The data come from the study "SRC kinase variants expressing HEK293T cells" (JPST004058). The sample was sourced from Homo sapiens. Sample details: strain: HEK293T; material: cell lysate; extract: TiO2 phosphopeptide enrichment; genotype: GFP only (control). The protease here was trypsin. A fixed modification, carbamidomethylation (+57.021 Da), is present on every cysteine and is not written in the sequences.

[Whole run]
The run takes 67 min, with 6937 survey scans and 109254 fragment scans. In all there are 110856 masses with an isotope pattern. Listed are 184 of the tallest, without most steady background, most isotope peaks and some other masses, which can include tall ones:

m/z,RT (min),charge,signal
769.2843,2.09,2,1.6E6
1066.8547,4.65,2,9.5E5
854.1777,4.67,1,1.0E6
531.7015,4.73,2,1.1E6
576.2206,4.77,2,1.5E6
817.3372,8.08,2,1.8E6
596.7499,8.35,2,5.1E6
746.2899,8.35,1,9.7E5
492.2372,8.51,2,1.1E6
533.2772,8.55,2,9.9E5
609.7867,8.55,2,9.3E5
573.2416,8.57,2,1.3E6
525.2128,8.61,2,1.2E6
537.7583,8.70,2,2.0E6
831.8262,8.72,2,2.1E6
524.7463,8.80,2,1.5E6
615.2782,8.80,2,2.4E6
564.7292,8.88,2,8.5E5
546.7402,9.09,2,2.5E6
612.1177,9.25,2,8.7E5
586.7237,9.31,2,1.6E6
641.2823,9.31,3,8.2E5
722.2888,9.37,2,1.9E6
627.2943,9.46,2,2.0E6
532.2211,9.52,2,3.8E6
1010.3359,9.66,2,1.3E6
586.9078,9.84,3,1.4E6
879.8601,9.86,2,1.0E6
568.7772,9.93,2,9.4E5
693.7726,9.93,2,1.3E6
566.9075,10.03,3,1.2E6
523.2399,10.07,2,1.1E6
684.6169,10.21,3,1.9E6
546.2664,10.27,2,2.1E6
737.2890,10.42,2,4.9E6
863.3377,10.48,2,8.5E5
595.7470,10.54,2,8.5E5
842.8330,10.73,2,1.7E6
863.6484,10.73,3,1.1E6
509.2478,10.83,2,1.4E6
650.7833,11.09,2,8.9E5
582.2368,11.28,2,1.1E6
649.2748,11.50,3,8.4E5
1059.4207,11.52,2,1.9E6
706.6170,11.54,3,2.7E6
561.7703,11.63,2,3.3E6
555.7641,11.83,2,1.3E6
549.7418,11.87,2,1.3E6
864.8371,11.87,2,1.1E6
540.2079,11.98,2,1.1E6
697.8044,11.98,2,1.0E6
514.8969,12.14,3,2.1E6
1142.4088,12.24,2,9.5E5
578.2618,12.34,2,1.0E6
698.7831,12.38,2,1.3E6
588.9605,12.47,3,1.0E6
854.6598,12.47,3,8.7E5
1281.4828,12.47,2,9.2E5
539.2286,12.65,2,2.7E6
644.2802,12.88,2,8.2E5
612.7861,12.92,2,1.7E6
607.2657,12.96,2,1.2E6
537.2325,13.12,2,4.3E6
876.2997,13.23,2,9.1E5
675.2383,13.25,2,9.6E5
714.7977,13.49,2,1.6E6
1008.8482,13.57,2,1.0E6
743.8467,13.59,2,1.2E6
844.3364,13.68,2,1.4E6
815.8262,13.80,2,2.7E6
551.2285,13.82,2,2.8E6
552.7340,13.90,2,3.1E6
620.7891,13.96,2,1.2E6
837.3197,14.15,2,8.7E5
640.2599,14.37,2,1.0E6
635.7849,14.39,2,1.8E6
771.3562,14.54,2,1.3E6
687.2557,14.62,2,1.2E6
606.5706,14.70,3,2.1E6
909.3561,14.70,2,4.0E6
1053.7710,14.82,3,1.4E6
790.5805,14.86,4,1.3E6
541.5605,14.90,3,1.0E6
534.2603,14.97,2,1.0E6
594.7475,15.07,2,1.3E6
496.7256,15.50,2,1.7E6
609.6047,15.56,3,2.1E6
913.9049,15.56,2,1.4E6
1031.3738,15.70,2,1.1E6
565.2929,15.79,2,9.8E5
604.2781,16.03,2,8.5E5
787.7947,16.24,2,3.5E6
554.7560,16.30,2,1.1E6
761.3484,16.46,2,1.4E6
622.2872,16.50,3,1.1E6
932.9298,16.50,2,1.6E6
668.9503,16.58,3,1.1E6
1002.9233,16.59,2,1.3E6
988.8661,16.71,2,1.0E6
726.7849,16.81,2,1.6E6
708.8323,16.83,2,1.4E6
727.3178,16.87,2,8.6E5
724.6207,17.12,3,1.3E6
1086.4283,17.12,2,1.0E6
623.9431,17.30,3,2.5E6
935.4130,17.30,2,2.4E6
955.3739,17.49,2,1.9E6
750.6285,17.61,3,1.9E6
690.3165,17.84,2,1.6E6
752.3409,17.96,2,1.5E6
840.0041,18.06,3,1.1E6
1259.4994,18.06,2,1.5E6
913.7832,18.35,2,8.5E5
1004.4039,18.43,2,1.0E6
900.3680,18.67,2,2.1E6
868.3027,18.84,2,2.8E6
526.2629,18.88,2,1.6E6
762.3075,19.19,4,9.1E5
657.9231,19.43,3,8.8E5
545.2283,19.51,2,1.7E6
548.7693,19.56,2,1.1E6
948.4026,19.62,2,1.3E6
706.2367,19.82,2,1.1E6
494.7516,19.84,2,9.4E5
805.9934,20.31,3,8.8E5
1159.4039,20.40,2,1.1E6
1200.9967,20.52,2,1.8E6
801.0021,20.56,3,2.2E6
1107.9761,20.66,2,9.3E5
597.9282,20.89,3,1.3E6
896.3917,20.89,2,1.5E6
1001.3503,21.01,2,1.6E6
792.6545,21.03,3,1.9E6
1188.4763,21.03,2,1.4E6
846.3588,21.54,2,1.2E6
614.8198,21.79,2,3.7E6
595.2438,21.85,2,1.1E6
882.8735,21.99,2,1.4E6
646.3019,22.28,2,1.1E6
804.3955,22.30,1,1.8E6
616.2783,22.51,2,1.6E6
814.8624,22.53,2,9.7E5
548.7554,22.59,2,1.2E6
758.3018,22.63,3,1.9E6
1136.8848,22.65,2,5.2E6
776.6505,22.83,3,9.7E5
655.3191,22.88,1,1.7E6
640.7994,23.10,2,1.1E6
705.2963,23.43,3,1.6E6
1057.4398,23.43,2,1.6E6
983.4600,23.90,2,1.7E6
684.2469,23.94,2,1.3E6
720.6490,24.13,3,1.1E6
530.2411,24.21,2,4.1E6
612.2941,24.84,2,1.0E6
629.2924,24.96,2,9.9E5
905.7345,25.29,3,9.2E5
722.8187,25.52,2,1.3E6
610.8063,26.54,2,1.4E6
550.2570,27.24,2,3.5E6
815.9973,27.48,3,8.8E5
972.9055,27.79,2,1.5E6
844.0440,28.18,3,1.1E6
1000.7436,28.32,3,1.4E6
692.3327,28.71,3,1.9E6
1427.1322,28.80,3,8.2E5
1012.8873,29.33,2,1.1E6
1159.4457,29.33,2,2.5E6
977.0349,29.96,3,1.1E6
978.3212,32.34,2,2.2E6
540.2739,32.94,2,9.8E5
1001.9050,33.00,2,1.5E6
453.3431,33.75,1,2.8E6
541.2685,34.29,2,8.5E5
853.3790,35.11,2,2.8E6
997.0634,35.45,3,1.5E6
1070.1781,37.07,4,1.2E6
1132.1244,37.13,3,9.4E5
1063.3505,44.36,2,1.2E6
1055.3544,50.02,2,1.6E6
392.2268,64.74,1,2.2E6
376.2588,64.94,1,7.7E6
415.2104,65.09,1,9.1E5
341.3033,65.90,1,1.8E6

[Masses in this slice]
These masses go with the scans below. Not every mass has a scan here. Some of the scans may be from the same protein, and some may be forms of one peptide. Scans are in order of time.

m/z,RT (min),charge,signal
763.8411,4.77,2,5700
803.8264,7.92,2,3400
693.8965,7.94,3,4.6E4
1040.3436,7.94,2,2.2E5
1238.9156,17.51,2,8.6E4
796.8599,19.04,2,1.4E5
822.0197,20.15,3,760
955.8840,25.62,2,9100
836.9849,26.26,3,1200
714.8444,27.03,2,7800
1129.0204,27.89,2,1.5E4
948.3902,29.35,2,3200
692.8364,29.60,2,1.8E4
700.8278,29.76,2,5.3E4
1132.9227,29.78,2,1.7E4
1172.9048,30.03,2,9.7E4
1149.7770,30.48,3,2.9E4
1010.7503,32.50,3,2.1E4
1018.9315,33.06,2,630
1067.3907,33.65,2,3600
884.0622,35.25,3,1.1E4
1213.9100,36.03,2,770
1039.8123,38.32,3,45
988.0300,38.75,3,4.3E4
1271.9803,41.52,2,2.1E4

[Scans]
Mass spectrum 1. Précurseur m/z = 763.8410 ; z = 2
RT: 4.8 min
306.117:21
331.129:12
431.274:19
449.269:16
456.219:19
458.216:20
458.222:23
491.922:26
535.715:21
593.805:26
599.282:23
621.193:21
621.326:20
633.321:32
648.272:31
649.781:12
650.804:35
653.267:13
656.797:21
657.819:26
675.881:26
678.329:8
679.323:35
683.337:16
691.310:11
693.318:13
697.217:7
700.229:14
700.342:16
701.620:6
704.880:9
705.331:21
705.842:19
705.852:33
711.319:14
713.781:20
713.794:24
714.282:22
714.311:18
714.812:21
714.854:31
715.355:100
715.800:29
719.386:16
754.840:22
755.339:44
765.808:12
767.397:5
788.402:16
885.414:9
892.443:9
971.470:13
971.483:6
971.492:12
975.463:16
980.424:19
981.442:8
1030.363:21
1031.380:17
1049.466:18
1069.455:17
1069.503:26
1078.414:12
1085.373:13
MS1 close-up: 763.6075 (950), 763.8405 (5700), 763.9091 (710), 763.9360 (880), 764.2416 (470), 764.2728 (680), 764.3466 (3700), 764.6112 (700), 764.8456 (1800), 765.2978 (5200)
Ions assigned: 449.269 y4 | 458.222 b4 | 599.282 y11^2 | 621.193 internal PSS(+79.97)PGD | 621.326 y6 | 648.272 y12-NH3^2 | 656.797 y12^2 | 711.319 b7-H3PO4 | 714.311 y13^2 | 714.812 y13^2 isotope | 714.854 prec-H3PO4^2 | 754.840 prec-H2O^2 | 755.339 prec-NH3^2 | 971.483 y10-H3PO4 | 980.424 b10-H3PO4 | 1069.455 y10 | 1078.414 b10
Peptide matches:
#1 VDDKPSS(+79.97)PGDSSKK, probability 50%
#2 VDDKPS(+79.97)SPGDSSKK, probability 45%
From: Chromobox protein homolog 8 (CBX8, Q9HC52)

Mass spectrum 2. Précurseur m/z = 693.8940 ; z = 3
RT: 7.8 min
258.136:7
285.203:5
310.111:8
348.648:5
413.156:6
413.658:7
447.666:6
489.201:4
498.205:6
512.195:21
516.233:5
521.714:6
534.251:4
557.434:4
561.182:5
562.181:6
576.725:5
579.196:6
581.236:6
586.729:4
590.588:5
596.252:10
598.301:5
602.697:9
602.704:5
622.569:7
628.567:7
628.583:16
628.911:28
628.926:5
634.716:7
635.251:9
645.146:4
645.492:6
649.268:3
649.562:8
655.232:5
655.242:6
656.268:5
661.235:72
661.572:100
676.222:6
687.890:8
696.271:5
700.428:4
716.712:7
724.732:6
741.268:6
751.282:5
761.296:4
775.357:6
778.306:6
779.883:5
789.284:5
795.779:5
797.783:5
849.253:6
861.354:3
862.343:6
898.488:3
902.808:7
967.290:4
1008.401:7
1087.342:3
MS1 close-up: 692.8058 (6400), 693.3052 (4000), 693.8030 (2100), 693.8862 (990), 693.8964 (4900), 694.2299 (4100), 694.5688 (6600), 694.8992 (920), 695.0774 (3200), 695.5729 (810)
Ions assigned: 285.203 b2 | 413.156 b6^2 | 447.666 b7-H3PO4^2 | 512.195 b8-H3PO4^2 | 516.233 y4-H2O | 534.251 y4 | 561.182 b8^2 | 579.196 y9-H3PO4^2 | 581.236 b4 | 598.301 b5-H3PO4 | 602.697 b9-H3PO4^2 | 649.268 y5 | 661.235 prec-H3PO4^3 | 661.572 prec-H3PO4^3 isotope | 687.890 prec-H2O^3 | 696.271 b5 | 724.732 b11-H3PO4^2 | 761.296 y6-NH3 | 778.306 y6 | 849.253 y13-H3PO4^2 | 861.354 y7-H3PO4 | 967.290 b14^2
Peptide matches:
#1 KRS(+79.97)EDES(+79.97)ET(+79.97)EDEEEK, probability 98%
From: DNA replication licensing factor MCM3 (MCM3, P25205)

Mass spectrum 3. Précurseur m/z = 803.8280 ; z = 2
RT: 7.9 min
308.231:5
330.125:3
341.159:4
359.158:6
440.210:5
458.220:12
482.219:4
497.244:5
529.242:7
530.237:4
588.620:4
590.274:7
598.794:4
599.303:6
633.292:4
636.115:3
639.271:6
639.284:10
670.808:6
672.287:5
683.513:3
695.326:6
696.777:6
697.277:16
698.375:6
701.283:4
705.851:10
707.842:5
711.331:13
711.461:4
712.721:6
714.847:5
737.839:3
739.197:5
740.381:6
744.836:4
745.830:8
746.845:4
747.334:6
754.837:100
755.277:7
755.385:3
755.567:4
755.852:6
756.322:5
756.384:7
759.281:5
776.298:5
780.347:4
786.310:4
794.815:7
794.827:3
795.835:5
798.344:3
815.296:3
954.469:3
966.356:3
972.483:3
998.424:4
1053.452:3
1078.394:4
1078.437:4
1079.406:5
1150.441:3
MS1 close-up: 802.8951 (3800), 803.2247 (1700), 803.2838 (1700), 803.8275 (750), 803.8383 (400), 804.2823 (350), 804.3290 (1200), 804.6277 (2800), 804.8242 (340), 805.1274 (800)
Ions assigned: 330.125 b3 | 359.158 internal DDK | 440.210 b4-H2O | 458.220 b4 | 529.242 y4 | 590.274 y11-H3PO4^2 | 639.271 y11^2 | 696.777 y12^2 | 701.283 y6 | 711.331 b7-H3PO4 | 754.837 prec-H3PO4^2 | 794.815 prec-H2O^2 | 798.344 y7 | 1078.394 b10 | 1079.406 b10 isotope
Peptide matches:
#1 VDDKPSS(+79.97)PGDSS(+79.97)KK, probability 35%
#2 VDDKPSS(+79.97)PGDS(+79.97)SKK, probability 30%
#3 VDDKPS(+79.97)SPGDSS(+79.97)KK, probability 15%
#4 VDDKPS(+79.97)SPGDS(+79.97)SKK, probability 10%
From: Chromobox protein homolog 8 (CBX8, Q9HC52)

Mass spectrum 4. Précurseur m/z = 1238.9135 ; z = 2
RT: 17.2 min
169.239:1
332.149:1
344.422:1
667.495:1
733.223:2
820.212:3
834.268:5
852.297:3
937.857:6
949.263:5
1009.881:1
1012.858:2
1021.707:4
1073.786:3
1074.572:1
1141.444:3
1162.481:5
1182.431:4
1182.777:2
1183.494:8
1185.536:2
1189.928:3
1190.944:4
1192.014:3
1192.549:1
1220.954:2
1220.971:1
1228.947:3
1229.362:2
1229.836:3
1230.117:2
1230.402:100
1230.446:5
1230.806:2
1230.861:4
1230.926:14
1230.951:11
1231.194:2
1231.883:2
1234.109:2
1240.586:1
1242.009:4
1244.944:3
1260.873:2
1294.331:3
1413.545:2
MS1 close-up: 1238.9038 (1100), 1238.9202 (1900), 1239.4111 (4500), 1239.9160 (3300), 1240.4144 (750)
Ions assigned: 820.212 b6 | 949.263 b7 | 1183.494 y9 | 1189.928 prec-H3PO4^2 | 1230.402 prec-NH3^2 | 1294.331 b10 | 1413.545 y11
Peptide matches:
#1 QIDS(+79.97)S(+79.97)EEDDDEEDYDNDKR, probability 60%
From: Chromodomain-helicase-DNA-binding protein 1 (CHD1, O14646), if the peptide is right

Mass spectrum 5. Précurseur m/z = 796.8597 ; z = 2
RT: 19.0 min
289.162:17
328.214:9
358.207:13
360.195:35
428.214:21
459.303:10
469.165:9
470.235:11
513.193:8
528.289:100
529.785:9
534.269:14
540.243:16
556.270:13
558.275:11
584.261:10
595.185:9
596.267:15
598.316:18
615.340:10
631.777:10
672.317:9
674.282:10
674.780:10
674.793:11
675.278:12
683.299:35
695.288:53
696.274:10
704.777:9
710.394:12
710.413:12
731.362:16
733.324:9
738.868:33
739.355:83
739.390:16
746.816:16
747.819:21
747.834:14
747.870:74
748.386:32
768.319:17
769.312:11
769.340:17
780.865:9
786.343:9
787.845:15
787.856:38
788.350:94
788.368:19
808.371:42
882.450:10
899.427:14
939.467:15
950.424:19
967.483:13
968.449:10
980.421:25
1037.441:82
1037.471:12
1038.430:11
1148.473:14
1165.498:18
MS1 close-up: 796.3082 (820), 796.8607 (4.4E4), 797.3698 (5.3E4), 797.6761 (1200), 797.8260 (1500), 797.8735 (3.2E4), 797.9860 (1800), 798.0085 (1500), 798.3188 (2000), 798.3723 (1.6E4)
Ions assigned: 289.162 y2 | 360.195 y3 | 428.214 b4 | 470.235 y10-H3PO4^2 | 528.289 y5 | 534.269 y11-H3PO4^2 | 556.270 b5 | 596.267 b6-NH3 | 674.282 y13-H2O^2 | 674.780 y13-NH3^2 | 675.278 y13-NH3^2 isotope | 683.299 y13^2 | 695.288 y6 | 710.394 y7-H3PO4 | 747.870 prec-H3PO4^2 | 768.319 b8-NH3 | 787.856 prec-H2O^2 | 788.350 prec-NH3^2 | 808.371 y7 | 882.450 y9-H3PO4 | 939.467 y10-H3PO4 | 980.421 y9 | 1037.441 y10 | 1148.473 y11-NH3 | 1165.498 y11
Peptide matches:
#1 QVAEQGGDLS(+79.97)PAANR, probability 99%
From: Serine/threonine-protein kinase 10 (STK10, O94804)

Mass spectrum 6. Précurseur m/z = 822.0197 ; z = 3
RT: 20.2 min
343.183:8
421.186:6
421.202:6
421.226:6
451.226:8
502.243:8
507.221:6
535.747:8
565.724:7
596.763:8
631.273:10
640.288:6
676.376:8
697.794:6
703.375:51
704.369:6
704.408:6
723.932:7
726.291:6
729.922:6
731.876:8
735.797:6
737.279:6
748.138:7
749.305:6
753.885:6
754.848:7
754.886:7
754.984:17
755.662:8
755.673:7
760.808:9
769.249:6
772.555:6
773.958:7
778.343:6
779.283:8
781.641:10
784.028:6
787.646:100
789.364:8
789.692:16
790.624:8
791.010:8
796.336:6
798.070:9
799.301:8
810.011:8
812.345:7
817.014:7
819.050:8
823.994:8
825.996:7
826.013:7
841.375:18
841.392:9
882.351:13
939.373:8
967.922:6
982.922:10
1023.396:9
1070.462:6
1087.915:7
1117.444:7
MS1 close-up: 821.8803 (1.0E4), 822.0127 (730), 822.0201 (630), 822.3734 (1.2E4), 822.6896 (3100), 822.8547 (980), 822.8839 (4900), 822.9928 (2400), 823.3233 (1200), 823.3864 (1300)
Ions assigned: 343.183 b7-H2O^2 | 421.186 y7^2 | 507.221 y9^2 | 596.763 b11^2 | 631.273 b12-H2O^2 | 640.288 b12^2 | 697.794 b13^2 | 703.375 b7 | 749.305 y14^2 | 789.364 prec-H3PO4^3 | 789.692 prec-H3PO4^3 isotope | 812.345 b16^2 | 841.375 y7 | 939.373 y8-NH3 | 982.922 y19-H3PO4^2 | 1023.396 y19-NH3^2 | 1070.462 y10 | 1117.444 y21-NH3^2
Peptide matches:
#1 RGSTTSIPS(+79.97)PQSDGGDPNQPDDR, probability 85%
From: Nucleotidyltransferase MB21D2 (MB21D2, Q8IYB1)

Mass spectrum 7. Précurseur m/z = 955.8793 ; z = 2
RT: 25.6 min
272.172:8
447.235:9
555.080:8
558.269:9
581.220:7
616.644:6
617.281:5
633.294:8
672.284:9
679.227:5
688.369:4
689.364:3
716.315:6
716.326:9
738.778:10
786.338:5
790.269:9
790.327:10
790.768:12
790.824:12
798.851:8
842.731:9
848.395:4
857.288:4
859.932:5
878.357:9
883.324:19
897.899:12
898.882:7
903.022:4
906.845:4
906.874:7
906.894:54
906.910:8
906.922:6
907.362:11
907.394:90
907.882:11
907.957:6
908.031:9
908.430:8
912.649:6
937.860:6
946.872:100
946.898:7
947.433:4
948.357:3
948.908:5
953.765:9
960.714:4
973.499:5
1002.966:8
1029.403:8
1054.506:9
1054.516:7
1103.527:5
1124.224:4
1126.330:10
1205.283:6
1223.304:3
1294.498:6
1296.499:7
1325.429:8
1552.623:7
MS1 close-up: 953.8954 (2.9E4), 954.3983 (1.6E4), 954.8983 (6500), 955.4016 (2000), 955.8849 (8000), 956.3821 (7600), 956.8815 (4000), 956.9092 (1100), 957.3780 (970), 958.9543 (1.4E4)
Ions assigned: 447.235 y3 | 558.269 y4-H2O | 633.294 y5 | 716.315 b7 | 790.327 y13^2 | 790.824 y13^2 isotope | 798.851 y14-H3PO4^2 | 883.324 b8 | 906.894 prec-H3PO4^2 | 946.872 prec-H2O^2 | 1294.498 y10 | 1552.623 b14-H3PO4
Peptide matches:
#1 ESDLGDVS(+79.97)EEHGEWNK, probability 99%
From: Centrosomal protein of 97 kDa (CEP97, Q8IW35)

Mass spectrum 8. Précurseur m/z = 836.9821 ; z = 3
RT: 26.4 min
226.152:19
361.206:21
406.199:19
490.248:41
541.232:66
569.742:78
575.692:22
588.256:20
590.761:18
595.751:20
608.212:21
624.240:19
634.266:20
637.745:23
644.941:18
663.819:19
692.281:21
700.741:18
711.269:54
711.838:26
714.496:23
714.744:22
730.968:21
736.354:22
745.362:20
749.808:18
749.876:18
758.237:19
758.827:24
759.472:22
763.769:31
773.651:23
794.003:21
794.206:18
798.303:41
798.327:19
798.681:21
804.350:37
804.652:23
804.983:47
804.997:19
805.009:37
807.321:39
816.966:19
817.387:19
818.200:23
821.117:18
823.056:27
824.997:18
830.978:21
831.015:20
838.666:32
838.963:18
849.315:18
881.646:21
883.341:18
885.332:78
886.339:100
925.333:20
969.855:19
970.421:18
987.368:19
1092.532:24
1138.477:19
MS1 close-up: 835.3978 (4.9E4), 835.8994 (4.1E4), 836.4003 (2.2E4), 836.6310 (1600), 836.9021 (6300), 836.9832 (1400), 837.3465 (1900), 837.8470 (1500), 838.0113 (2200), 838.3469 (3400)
Ions assigned: 541.232 y10^2 | 569.742 y11^2 | 624.240 y5 | 634.266 y12^2 | 711.269 y6 | 714.744 b12^2 | 798.303 y7 | 807.321 b15-H3PO4^2 | 830.978 prec-H2O^3 | 883.341 y17-H3PO4^2 | 885.332 y8 | 1138.477 y11
Peptide matches:
#1 DLLHS(+79.97)EGS(+79.97)ENEGPVSSSSSDCR, probability 90%
From: Serine/threonine-protein phosphatase 4 regulatory subunit 2 (PPP4R2, Q9NY27)

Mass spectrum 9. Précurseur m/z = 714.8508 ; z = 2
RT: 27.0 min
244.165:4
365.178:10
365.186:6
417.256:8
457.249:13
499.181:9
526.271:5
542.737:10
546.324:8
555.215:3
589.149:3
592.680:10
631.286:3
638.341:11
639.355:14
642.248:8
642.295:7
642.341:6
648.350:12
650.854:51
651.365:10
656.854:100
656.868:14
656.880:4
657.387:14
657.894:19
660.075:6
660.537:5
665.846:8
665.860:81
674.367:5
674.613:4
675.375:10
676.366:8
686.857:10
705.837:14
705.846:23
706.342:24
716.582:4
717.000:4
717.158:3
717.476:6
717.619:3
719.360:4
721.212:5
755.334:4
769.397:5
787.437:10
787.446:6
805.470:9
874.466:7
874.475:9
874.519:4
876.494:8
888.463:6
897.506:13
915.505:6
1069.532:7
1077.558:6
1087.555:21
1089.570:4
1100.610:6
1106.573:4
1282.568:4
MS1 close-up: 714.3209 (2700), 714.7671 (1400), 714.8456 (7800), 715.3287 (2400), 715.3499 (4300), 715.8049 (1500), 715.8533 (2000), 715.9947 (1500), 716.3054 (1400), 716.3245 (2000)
Ions assigned: 244.165 y2 | 417.256 b3 | 555.215 y5 | 642.248 y6 | 665.860 prec-H3PO4^2 | 674.367 b5 | 705.846 prec-H2O^2 | 706.342 prec-NH3^2 | 755.334 y7 | 787.446 b6 | 874.475 b7 | 1087.555 b10-H3PO4 | 1282.568 b11
Peptide matches:
#1 RFIQELSGS(+79.97)SPK, probability 55%
#2 RFIQELSGSS(+79.97)PK, probability 40%
From: Transcription factor AP-4 (TFAP4, Q01664)

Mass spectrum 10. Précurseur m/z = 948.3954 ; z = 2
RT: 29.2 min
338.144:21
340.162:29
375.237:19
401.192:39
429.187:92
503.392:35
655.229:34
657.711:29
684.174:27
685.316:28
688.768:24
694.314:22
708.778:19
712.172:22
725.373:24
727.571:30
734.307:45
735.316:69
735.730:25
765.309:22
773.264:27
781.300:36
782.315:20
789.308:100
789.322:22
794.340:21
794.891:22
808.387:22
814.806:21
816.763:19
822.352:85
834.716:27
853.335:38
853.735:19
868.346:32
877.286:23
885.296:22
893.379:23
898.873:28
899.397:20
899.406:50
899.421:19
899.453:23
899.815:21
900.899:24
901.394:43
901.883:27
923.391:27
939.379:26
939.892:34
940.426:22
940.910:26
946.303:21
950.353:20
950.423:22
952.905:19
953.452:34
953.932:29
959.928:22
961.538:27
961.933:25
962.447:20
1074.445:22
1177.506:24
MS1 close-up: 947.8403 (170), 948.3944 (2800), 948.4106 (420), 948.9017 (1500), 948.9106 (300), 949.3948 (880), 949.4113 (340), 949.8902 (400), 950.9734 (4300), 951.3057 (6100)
Ions assigned: 401.192 a4 | 429.187 b4 | 685.316 y14-H3PO4^2 | 734.307 y14^2 | 735.316 y7 | 822.352 y8 | 899.406 prec-H3PO4^2 | 939.379 prec-H2O^2 | 939.892 prec-NH3^2 | 1074.445 b10
Peptide matches:
#1 AGNWPGS(+79.97)PQVSGPS(+79.97)PAAR, probability 60%
From: Mediator of RNA polymerase II transcription subunit 14 (MED14, O60244), if the peptide is right

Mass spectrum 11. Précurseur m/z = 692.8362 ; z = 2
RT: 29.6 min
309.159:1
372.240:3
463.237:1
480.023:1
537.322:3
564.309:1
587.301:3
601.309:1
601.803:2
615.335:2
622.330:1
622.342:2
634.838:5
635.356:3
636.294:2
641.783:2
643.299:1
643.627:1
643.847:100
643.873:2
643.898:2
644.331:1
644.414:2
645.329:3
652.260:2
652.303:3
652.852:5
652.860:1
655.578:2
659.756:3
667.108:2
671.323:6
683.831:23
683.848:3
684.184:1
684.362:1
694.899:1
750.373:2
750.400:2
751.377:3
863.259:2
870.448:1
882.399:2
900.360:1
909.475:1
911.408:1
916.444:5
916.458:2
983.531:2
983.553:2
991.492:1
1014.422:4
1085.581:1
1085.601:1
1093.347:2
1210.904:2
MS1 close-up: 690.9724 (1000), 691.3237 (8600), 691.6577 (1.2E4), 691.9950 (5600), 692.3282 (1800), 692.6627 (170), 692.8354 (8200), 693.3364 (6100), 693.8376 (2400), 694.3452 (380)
Ions assigned: 537.322 b5-H3PO4 | 564.309 y4 | 587.301 y10-H3PO4^2 | 636.294 y10^2 | 643.847 prec-H3PO4^2 | 683.831 prec-H2O^2 | 750.373 y6 | 870.448 b8-H3PO4 | 900.360 y7-NH3 | 916.458 y8-H3PO4 | 983.531 b9-H3PO4 | 1014.422 y8
Peptide matches:
#1 IRTPS(+79.97)GEFLER, probability 85%
#2 IRT(+79.97)PSGEFLER, probability 10%
From: FAS-associated factor 1 (FAF1, Q9UNN5)

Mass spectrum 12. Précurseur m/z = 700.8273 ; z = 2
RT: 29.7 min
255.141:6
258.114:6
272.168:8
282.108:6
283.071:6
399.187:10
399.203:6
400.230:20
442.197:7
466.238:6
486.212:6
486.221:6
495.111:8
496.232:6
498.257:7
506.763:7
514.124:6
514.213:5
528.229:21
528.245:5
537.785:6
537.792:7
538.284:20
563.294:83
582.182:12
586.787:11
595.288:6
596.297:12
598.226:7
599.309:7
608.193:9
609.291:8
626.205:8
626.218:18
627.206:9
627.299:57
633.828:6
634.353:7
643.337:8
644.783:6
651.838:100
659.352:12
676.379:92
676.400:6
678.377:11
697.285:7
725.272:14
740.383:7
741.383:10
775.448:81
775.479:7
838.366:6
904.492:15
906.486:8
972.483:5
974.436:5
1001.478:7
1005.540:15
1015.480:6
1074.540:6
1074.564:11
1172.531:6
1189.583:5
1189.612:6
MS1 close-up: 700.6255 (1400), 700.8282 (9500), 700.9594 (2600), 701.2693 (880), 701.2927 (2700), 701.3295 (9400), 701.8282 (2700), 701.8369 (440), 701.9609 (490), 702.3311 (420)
Ions assigned: 255.141 y2-NH3 | 272.168 y2 | 399.187 b4-H3PO4 | 400.230 y3 | 528.229 b5-H3PO4 | 537.785 y9-H3PO4^2 | 563.294 y4 | 595.288 y10-H3PO4^2 | 608.193 b5-H2O | 626.205 b5 | 627.299 b6-H3PO4 | 651.838 prec-H3PO4^2 | 659.352 y5-NH3 | 676.379 y5 | 697.285 a6 | 725.272 b6 | 740.383 b7-H3PO4 | 775.448 y6 | 838.366 b7 | 904.492 y7 | 1005.540 y8 | 1074.564 y9-H3PO4 | 1172.531 y9 | 1189.583 y10-H3PO4
Peptide matches:
#1 IDS(+79.97)TEVIYQPR, probability 98%
From: Serine/threonine-protein kinase STK11 (STK11, Q15831)

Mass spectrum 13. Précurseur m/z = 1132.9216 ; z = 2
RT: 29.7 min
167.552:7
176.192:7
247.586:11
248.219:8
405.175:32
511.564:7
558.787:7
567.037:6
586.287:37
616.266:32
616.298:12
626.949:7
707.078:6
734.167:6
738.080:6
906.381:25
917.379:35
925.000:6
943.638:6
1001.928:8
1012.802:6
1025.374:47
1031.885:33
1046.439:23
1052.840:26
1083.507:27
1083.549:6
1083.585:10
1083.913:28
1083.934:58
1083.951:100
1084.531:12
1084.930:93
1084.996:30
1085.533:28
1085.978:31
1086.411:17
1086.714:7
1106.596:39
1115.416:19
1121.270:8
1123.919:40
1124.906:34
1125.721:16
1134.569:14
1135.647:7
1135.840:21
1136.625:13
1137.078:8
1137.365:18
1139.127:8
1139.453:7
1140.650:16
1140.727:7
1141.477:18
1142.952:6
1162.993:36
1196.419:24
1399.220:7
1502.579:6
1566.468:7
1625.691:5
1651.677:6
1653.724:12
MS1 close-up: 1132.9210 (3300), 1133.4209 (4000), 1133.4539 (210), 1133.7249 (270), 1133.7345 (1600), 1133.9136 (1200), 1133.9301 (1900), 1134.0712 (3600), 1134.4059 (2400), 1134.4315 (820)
Ions assigned: 586.287 y4 | 616.266 b5 | 917.379 y7 | 1025.374 y15^2 | 1046.439 y8 | 1083.934 prec-H3PO4^2 | 1123.919 prec-H2O^2 | 1196.419 y9-NH3
Peptide matches:
#1 TNREDCFES(+79.97)ESEDEFYK, probability 80%
#2 TNREDCFESES(+79.97)EDEFYK, probability 5%
#3 T(+79.97)NREDCFESESEDEFYK, probability 5%
From: G-protein coupled receptor-associated sorting protein 2 (GPRASP2, Q96D09)

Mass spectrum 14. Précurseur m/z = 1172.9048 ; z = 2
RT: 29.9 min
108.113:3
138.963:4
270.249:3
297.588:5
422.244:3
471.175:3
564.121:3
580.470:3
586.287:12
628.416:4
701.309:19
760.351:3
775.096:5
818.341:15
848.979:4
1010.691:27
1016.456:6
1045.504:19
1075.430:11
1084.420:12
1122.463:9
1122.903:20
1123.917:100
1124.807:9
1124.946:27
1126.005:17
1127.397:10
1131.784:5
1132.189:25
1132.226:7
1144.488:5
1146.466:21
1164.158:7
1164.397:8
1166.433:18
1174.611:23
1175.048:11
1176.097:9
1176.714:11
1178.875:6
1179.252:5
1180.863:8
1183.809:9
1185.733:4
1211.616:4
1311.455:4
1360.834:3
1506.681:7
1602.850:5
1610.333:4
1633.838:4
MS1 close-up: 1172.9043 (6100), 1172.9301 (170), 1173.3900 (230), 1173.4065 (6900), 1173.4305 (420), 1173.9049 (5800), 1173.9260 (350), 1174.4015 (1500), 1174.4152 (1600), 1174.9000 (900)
Ions assigned: 586.287 y4 | 701.309 y5 | 1123.917 prec-H3PO4^2 | 1164.397 prec-NH3^2
Peptide matches:
#1 T(+79.97)NREDCFES(+79.97)ESEDEFYK, probability 25%
#2 TNREDCFES(+79.97)ES(+79.97)EDEFYK, probability 20%
#3 T(+79.97)NREDCFESES(+79.97)EDEFYK, probability 15%
From: G-protein coupled receptor-associated sorting protein 2 (GPRASP2, Q96D09), if the peptide is right

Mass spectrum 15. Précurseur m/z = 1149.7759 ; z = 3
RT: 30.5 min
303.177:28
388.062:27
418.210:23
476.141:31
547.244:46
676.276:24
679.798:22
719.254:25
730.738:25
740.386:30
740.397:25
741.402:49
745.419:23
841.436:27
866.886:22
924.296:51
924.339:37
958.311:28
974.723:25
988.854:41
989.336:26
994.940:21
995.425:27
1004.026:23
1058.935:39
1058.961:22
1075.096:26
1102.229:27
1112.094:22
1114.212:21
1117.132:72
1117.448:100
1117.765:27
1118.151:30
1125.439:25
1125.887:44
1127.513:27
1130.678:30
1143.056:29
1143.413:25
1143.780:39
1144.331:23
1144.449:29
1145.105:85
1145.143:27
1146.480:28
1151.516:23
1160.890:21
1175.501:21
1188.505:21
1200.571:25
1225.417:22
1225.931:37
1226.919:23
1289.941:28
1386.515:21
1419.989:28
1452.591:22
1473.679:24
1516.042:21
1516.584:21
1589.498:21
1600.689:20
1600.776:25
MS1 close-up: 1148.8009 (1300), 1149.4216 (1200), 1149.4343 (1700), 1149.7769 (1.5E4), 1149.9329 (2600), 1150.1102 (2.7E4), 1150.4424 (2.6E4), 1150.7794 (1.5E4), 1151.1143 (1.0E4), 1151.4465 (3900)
Ions assigned: 303.177 y2 | 418.210 y3 | 547.244 y4 | 730.738 y11^2 | 740.397 b6 | 924.296 y14^2 | 958.311 y7 | 1117.132 prec-H3PO4^3 | 1127.513 b9 | 1143.780 prec-H2O^3 | 1160.890 y18^2 | 1225.417 y19^2 | 1289.941 y20^2 | 1589.498 y12 | 1600.689 b13
Peptide matches:
#1 LLQQQEEEEACLEEEEEEEDS(+79.97)DEEDQR, probability 90%
From: Coiled-coil domain-containing protein 97 (CCDC97, Q96F63)

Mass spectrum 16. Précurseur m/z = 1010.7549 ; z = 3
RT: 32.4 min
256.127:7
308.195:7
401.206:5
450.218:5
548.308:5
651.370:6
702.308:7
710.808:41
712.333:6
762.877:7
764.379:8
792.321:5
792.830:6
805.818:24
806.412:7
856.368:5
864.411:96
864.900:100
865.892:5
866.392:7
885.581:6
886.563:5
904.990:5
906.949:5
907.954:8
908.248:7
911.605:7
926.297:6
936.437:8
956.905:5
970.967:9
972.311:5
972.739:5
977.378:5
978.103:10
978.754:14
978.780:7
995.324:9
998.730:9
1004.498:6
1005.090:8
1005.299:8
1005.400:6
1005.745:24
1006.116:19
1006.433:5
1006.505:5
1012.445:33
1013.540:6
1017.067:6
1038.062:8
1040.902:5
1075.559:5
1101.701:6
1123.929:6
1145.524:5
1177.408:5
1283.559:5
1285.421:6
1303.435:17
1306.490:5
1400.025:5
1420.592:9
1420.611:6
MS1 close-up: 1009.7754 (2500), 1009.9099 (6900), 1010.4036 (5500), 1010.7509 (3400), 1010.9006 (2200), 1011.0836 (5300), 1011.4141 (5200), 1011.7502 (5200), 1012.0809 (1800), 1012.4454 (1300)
Ions assigned: 308.195 internal PLP | 548.308 y5 | 710.808 y13^2 | 764.379 y7 | 805.818 b13^2 | 864.411 y16^2 | 926.297 b7 | 978.103 prec-H3PO4^3 | 995.324 b8-H3PO4 | 1005.090 prec-NH3^3 | 1040.902 b17^2 | 1285.421 b10-H2O | 1303.435 b10 | 1420.611 y13
Peptide matches:
#1 ERECS(+79.97)PSS(+79.97)PLPPLPEDEEGSEVTNSK, probability 70%
#2 ERECSPS(+79.97)S(+79.97)PLPPLPEDEEGSEVTNSK, probability 15%
#3 ERECS(+79.97)PS(+79.97)SPLPPLPEDEEGSEVTNSK, probability 10%
From: Protein lin-37 homolog (LIN37, Q96GY3)

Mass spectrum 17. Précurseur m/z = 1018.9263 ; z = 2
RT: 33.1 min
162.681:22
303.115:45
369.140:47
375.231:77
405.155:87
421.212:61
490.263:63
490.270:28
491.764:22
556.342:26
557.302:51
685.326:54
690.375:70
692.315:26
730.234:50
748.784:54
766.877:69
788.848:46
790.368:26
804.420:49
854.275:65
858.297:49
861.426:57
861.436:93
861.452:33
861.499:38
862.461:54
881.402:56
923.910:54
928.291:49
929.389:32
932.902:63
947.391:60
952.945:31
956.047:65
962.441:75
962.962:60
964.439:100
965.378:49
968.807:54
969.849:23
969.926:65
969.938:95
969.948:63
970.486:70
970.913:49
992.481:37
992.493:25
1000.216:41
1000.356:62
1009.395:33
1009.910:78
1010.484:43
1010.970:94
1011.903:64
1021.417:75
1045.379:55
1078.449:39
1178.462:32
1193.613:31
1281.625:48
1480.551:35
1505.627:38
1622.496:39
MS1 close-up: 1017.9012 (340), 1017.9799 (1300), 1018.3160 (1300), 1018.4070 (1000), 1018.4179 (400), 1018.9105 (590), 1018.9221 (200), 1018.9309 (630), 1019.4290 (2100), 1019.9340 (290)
Ions assigned: 375.231 y3 | 405.155 b4 | 490.263 y4 | 690.375 y6 | 804.420 y7 | 861.436 y8 | 947.391 b10-H3PO4 | 969.938 prec-H3PO4^2 | 992.481 y9 | 1009.910 prec-H2O^2 | 1045.379 b10 | 1078.449 b11-H3PO4
Peptide matches:
#1 SSTEGSES(+79.97)SIMGNSIDTVR, probability 35%
#2 S(+79.97)STEGSESSIMGNSIDTVR, probability 15%
#3 SSTEGSESS(+79.97)IMGNSIDTVR, probability 15%
#4 SSTEGS(+79.97)ESSIMGNSIDTVR, probability 15%
From: Centrosomal protein of 97 kDa (CEP97, Q8IW35), if the peptide is right

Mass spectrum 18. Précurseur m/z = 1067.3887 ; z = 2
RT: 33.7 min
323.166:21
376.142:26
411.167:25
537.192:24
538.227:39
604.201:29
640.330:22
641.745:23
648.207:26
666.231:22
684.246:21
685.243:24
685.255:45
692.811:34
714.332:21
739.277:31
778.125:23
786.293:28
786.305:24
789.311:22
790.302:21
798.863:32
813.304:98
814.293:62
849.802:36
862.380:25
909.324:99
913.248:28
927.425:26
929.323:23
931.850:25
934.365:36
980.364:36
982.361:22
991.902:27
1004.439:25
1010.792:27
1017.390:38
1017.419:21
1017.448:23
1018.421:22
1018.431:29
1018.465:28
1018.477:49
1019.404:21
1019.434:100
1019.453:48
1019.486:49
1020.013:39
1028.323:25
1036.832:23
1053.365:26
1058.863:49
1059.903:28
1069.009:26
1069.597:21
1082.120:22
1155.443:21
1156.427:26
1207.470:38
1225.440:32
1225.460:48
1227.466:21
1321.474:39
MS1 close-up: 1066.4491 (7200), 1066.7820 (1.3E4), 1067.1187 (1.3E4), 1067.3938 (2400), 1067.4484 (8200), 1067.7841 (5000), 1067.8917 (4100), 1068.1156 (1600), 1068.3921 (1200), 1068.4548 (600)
Ions assigned: 537.192 b4-H2O | 666.231 b5-H2O | 684.246 b5 | 813.304 b6 | 909.324 y8 | 980.364 y9 | 1058.863 prec-NH3^2 | 1225.460 b10 | 1321.474 y12
Peptide matches:
#1 YFDEEEPEDAPS(+79.97)PELDGD, probability 60%
From: Coiled-coil domain-containing protein 97 (CCDC97, Q96F63), if the peptide is right

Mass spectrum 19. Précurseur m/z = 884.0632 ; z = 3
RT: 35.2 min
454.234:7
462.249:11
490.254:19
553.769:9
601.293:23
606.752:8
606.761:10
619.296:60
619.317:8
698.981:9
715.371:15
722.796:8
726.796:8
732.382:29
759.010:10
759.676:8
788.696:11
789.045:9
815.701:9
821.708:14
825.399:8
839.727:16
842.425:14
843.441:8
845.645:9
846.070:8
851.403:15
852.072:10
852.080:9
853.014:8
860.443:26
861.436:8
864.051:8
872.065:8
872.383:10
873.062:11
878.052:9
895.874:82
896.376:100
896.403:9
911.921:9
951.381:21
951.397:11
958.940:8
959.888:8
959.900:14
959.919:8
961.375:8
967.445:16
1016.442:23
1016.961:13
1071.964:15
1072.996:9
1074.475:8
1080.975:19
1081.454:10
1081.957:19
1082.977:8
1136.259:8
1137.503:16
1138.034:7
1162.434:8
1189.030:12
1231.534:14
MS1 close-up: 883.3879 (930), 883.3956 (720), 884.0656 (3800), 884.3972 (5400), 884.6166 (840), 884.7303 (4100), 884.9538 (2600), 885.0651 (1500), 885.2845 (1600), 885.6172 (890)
Ions assigned: 490.254 b5 | 601.293 b6-H2O | 606.761 y10^2 | 619.296 b6 | 715.371 y6-NH3 | 732.382 b7 | 842.425 b8-H2O | 851.403 prec-H3PO4^3 | 860.443 b8 | 878.052 prec-H2O^3 | 895.874 y15^2 | 896.376 y15^2 isotope | 951.381 b17-NH3^2 | 959.900 b17^2 | 967.445 b18-H3PO4^2 | 1016.442 b18^2 | 1071.964 b19-H2O^2 | 1080.975 b19^2 | 1137.503 y19^2
Peptide matches:
#1 STSTLEIQPSRAS(+79.97)PTS(+79.97)DIESVER, probability 45%
#2 STSTLEIQPSRAS(+79.97)PT(+79.97)SDIESVER, probability 25%
#3 STSTLEIQPSRAS(+79.97)PTSDIES(+79.97)VER, probability 5%
From: DDB1- and CUL4-associated factor 5 (DCAF5, Q96JK2), if the peptide is right

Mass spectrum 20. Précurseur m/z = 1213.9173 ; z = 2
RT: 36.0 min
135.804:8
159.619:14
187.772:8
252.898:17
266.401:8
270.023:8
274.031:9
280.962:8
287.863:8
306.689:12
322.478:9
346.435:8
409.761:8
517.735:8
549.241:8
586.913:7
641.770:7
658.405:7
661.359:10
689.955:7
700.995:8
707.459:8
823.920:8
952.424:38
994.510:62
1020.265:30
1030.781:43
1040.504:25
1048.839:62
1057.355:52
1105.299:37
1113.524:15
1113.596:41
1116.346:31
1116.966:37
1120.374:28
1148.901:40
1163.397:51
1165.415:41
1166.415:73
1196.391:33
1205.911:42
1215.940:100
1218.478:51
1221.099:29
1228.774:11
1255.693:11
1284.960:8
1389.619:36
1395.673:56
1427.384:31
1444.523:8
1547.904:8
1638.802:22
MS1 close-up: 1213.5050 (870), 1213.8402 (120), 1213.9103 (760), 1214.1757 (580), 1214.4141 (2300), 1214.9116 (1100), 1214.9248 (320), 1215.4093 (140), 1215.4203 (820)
Ions assigned: none made
Peptide matches: none found

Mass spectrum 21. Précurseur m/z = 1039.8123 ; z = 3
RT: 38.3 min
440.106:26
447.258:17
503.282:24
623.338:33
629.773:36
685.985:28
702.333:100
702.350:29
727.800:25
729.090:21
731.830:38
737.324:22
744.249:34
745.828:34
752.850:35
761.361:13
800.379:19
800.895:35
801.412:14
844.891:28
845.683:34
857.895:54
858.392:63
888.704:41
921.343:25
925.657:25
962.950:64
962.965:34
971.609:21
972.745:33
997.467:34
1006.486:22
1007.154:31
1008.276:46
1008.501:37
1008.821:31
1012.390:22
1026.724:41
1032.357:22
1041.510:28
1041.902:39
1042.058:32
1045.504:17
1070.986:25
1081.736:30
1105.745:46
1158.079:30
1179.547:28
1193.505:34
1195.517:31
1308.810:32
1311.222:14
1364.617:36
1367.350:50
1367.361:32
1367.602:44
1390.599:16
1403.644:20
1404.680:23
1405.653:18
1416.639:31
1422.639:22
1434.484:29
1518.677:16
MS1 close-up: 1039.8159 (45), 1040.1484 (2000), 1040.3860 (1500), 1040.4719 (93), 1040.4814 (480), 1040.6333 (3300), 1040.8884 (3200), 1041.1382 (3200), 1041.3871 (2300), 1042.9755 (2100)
Ions assigned: 503.282 y4 | 623.338 internal PVPISE | 702.333 y12^2 | 761.361 y6 | 800.379 y14^2 | 857.895 b17^2 | 858.392 b17^2 isotope | 962.950 b19^2 | 997.467 b20-H2O^2 | 1006.486 b20^2 | 1007.154 prec-H3PO4^3 | 1070.986 b21^2 | 1193.505 y10 | 1364.617 b26^2 | 1403.644 y12 | 1422.639 y26^2 | 1518.677 b15
Peptide matches:
#1 SSVSDAPVHIT(+79.97)ASGEPVPISEESEELDQK, probability 40%
#2 SSVSDAPVHITAS(+79.97)GEPVPISEESEELDQK, probability 20%
#3 SSVS(+79.97)DAPVHITASGEPVPISEESEELDQK, probability 15%
#4 S(+79.97)SVSDAPVHITASGEPVPISEESEELDQK, probability 10%
From: Chromodomain-helicase-DNA-binding protein 1 (CHD1, O14646)

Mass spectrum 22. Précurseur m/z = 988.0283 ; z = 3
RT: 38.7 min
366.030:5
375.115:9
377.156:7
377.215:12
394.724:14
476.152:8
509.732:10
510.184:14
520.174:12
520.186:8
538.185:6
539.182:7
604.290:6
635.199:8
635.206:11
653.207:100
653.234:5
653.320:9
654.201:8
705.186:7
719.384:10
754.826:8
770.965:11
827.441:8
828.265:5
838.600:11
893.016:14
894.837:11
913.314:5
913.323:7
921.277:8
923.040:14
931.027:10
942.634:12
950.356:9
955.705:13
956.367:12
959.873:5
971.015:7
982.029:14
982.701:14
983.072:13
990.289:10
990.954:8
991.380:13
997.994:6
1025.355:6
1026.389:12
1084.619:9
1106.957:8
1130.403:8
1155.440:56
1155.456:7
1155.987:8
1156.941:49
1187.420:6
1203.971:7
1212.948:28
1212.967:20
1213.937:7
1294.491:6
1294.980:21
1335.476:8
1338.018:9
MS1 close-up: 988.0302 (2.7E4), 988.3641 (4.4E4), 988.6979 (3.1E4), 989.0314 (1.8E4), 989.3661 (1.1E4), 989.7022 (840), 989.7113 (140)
Ions assigned: 375.115 b4 | 394.724 y7-H3PO4^2 | 510.184 a5 | 520.174 b5-H2O | 538.185 b5 | 635.199 b6-H2O | 653.207 b6 | 913.323 b8 | 982.029 prec-H2O^3 | 1155.440 y18^2 | 1212.948 y19^2 | 1294.491 y20^2 | 1338.018 y21^2
Peptide matches:
#1 DGDSYDPYDFS(+79.97)DTEEEMPQVHT(+79.97)PK, probability 35%
#2 DGDSYDPYDFSDT(+79.97)EEEMPQVHT(+79.97)PK, probability 25%
#3 DGDSYDPY(+79.97)DFSDTEEEMPQVHT(+79.97)PK, probability 25%
From: DNA replication licensing factor MCM3 (MCM3, P25205)

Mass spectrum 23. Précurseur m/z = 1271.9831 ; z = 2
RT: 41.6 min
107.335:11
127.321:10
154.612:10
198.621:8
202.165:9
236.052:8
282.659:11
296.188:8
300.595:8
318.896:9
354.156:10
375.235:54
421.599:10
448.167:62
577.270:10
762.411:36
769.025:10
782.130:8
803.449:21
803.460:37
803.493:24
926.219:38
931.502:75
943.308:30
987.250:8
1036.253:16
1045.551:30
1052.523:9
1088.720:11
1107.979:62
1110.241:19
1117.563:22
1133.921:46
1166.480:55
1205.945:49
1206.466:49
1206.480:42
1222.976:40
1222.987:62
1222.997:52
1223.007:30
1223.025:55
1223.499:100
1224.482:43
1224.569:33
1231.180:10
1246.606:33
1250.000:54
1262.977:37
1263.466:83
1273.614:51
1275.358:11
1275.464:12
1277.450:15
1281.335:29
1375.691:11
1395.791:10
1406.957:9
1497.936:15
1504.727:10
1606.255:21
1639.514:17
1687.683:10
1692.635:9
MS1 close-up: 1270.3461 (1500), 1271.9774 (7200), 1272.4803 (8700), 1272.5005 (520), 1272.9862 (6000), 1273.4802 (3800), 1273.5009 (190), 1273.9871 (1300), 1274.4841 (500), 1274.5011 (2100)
Ions assigned: 375.235 b3 | 448.167 y4 | 803.449 b6 | 931.502 b7 | 1045.551 b8 | 1205.945 b19^2 | 1222.987 prec-H3PO4^2 | 1262.977 prec-H2O^2 | 1263.466 prec-NH3^2
Peptide matches:
#1 KFVEWLQNAEEES(+79.97)ES(+79.97)EGEEN, probability 90%
From: eIF5-mimic protein 1 (BZW2, Q9Y6E2)

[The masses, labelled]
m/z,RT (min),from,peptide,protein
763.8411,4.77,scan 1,VDDKPSS(+79.97)PGDSSKK (site uncertain),CBX8
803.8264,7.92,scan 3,VDDKPSS(+79.97)PGDSS(+79.97)KK (site uncertain),CBX8
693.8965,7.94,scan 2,KRS(+79.97)EDES(+79.97)ET(+79.97)EDEEEK,MCM3
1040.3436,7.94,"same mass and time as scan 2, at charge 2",KRS(+79.97)EDES(+79.97)ET(+79.97)EDEEEK,MCM3
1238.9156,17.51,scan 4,QIDS(+79.97)S(+79.97)EEDDDEEDYDNDKR (uncertain),"CHD1, if the peptide is right"
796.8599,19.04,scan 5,QVAEQGGDLS(+79.97)PAANR,STK10
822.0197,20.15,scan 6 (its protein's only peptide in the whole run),RGSTTSIPS(+79.97)PQSDGGDPNQPDDR,MB21D2 (rests on one peptide)
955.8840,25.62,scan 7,ESDLGDVS(+79.97)EEHGEWNK,CEP97
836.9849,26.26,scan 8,DLLHS(+79.97)EGS(+79.97)ENEGPVSSSSSDCR,PPP4R2
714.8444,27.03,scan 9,RFIQELSGS(+79.97)SPK (site uncertain),TFAP4
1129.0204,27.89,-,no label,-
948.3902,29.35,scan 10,AGNWPGS(+79.97)PQVSGPS(+79.97)PAAR (uncertain),"MED14, if the peptide is right"
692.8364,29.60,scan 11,IRTPS(+79.97)GEFLER (site uncertain),FAF1
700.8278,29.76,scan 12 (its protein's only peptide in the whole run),IDS(+79.97)TEVIYQPR,STK11 (rests on one peptide)
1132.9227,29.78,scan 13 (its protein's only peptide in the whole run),TNREDCFES(+79.97)ESEDEFYK (site uncertain),GPRASP2 (rests on one peptide)
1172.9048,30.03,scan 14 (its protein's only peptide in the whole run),T(+79.97)NREDCFES(+79.97)ESEDEFYK (only a guess),"GPRASP2, if the peptide is right (rests on one peptide)"
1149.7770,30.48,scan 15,LLQQQEEEEACLEEEEEEEDS(+79.97)DEEDQR,CCDC97
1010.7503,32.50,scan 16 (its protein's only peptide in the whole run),ERECS(+79.97)PSS(+79.97)PLPPLPEDEEGSEVTNSK (site uncertain),LIN37 (rests on one peptide)
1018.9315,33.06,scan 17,SSTEGSES(+79.97)SIMGNSIDTVR (only a guess),"CEP97, if the peptide is right"
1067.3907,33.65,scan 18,YFDEEEPEDAPS(+79.97)PELDGD (uncertain),"CCDC97, if the peptide is right"
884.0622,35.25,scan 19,STSTLEIQPSRAS(+79.97)PTS(+79.97)DIESVER (only a guess),"DCAF5, if the peptide is right"
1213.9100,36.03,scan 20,no label,-
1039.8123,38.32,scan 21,SSVSDAPVHIT(+79.97)ASGEPVPISEESEELDQK (site uncertain),CHD1
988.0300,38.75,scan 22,DGDSYDPYDFS(+79.97)DTEEEMPQVHT(+79.97)PK (site uncertain),MCM3
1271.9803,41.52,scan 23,KFVEWLQNAEEES(+79.97)ES(+79.97)EGEEN,BZW2

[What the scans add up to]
- Scans 2 and 22: 2 peptides of DNA replication licensing factor MCM3 (MCM3, P25205). These scans cover residues 666-680 and 701-724 of its 808 residues.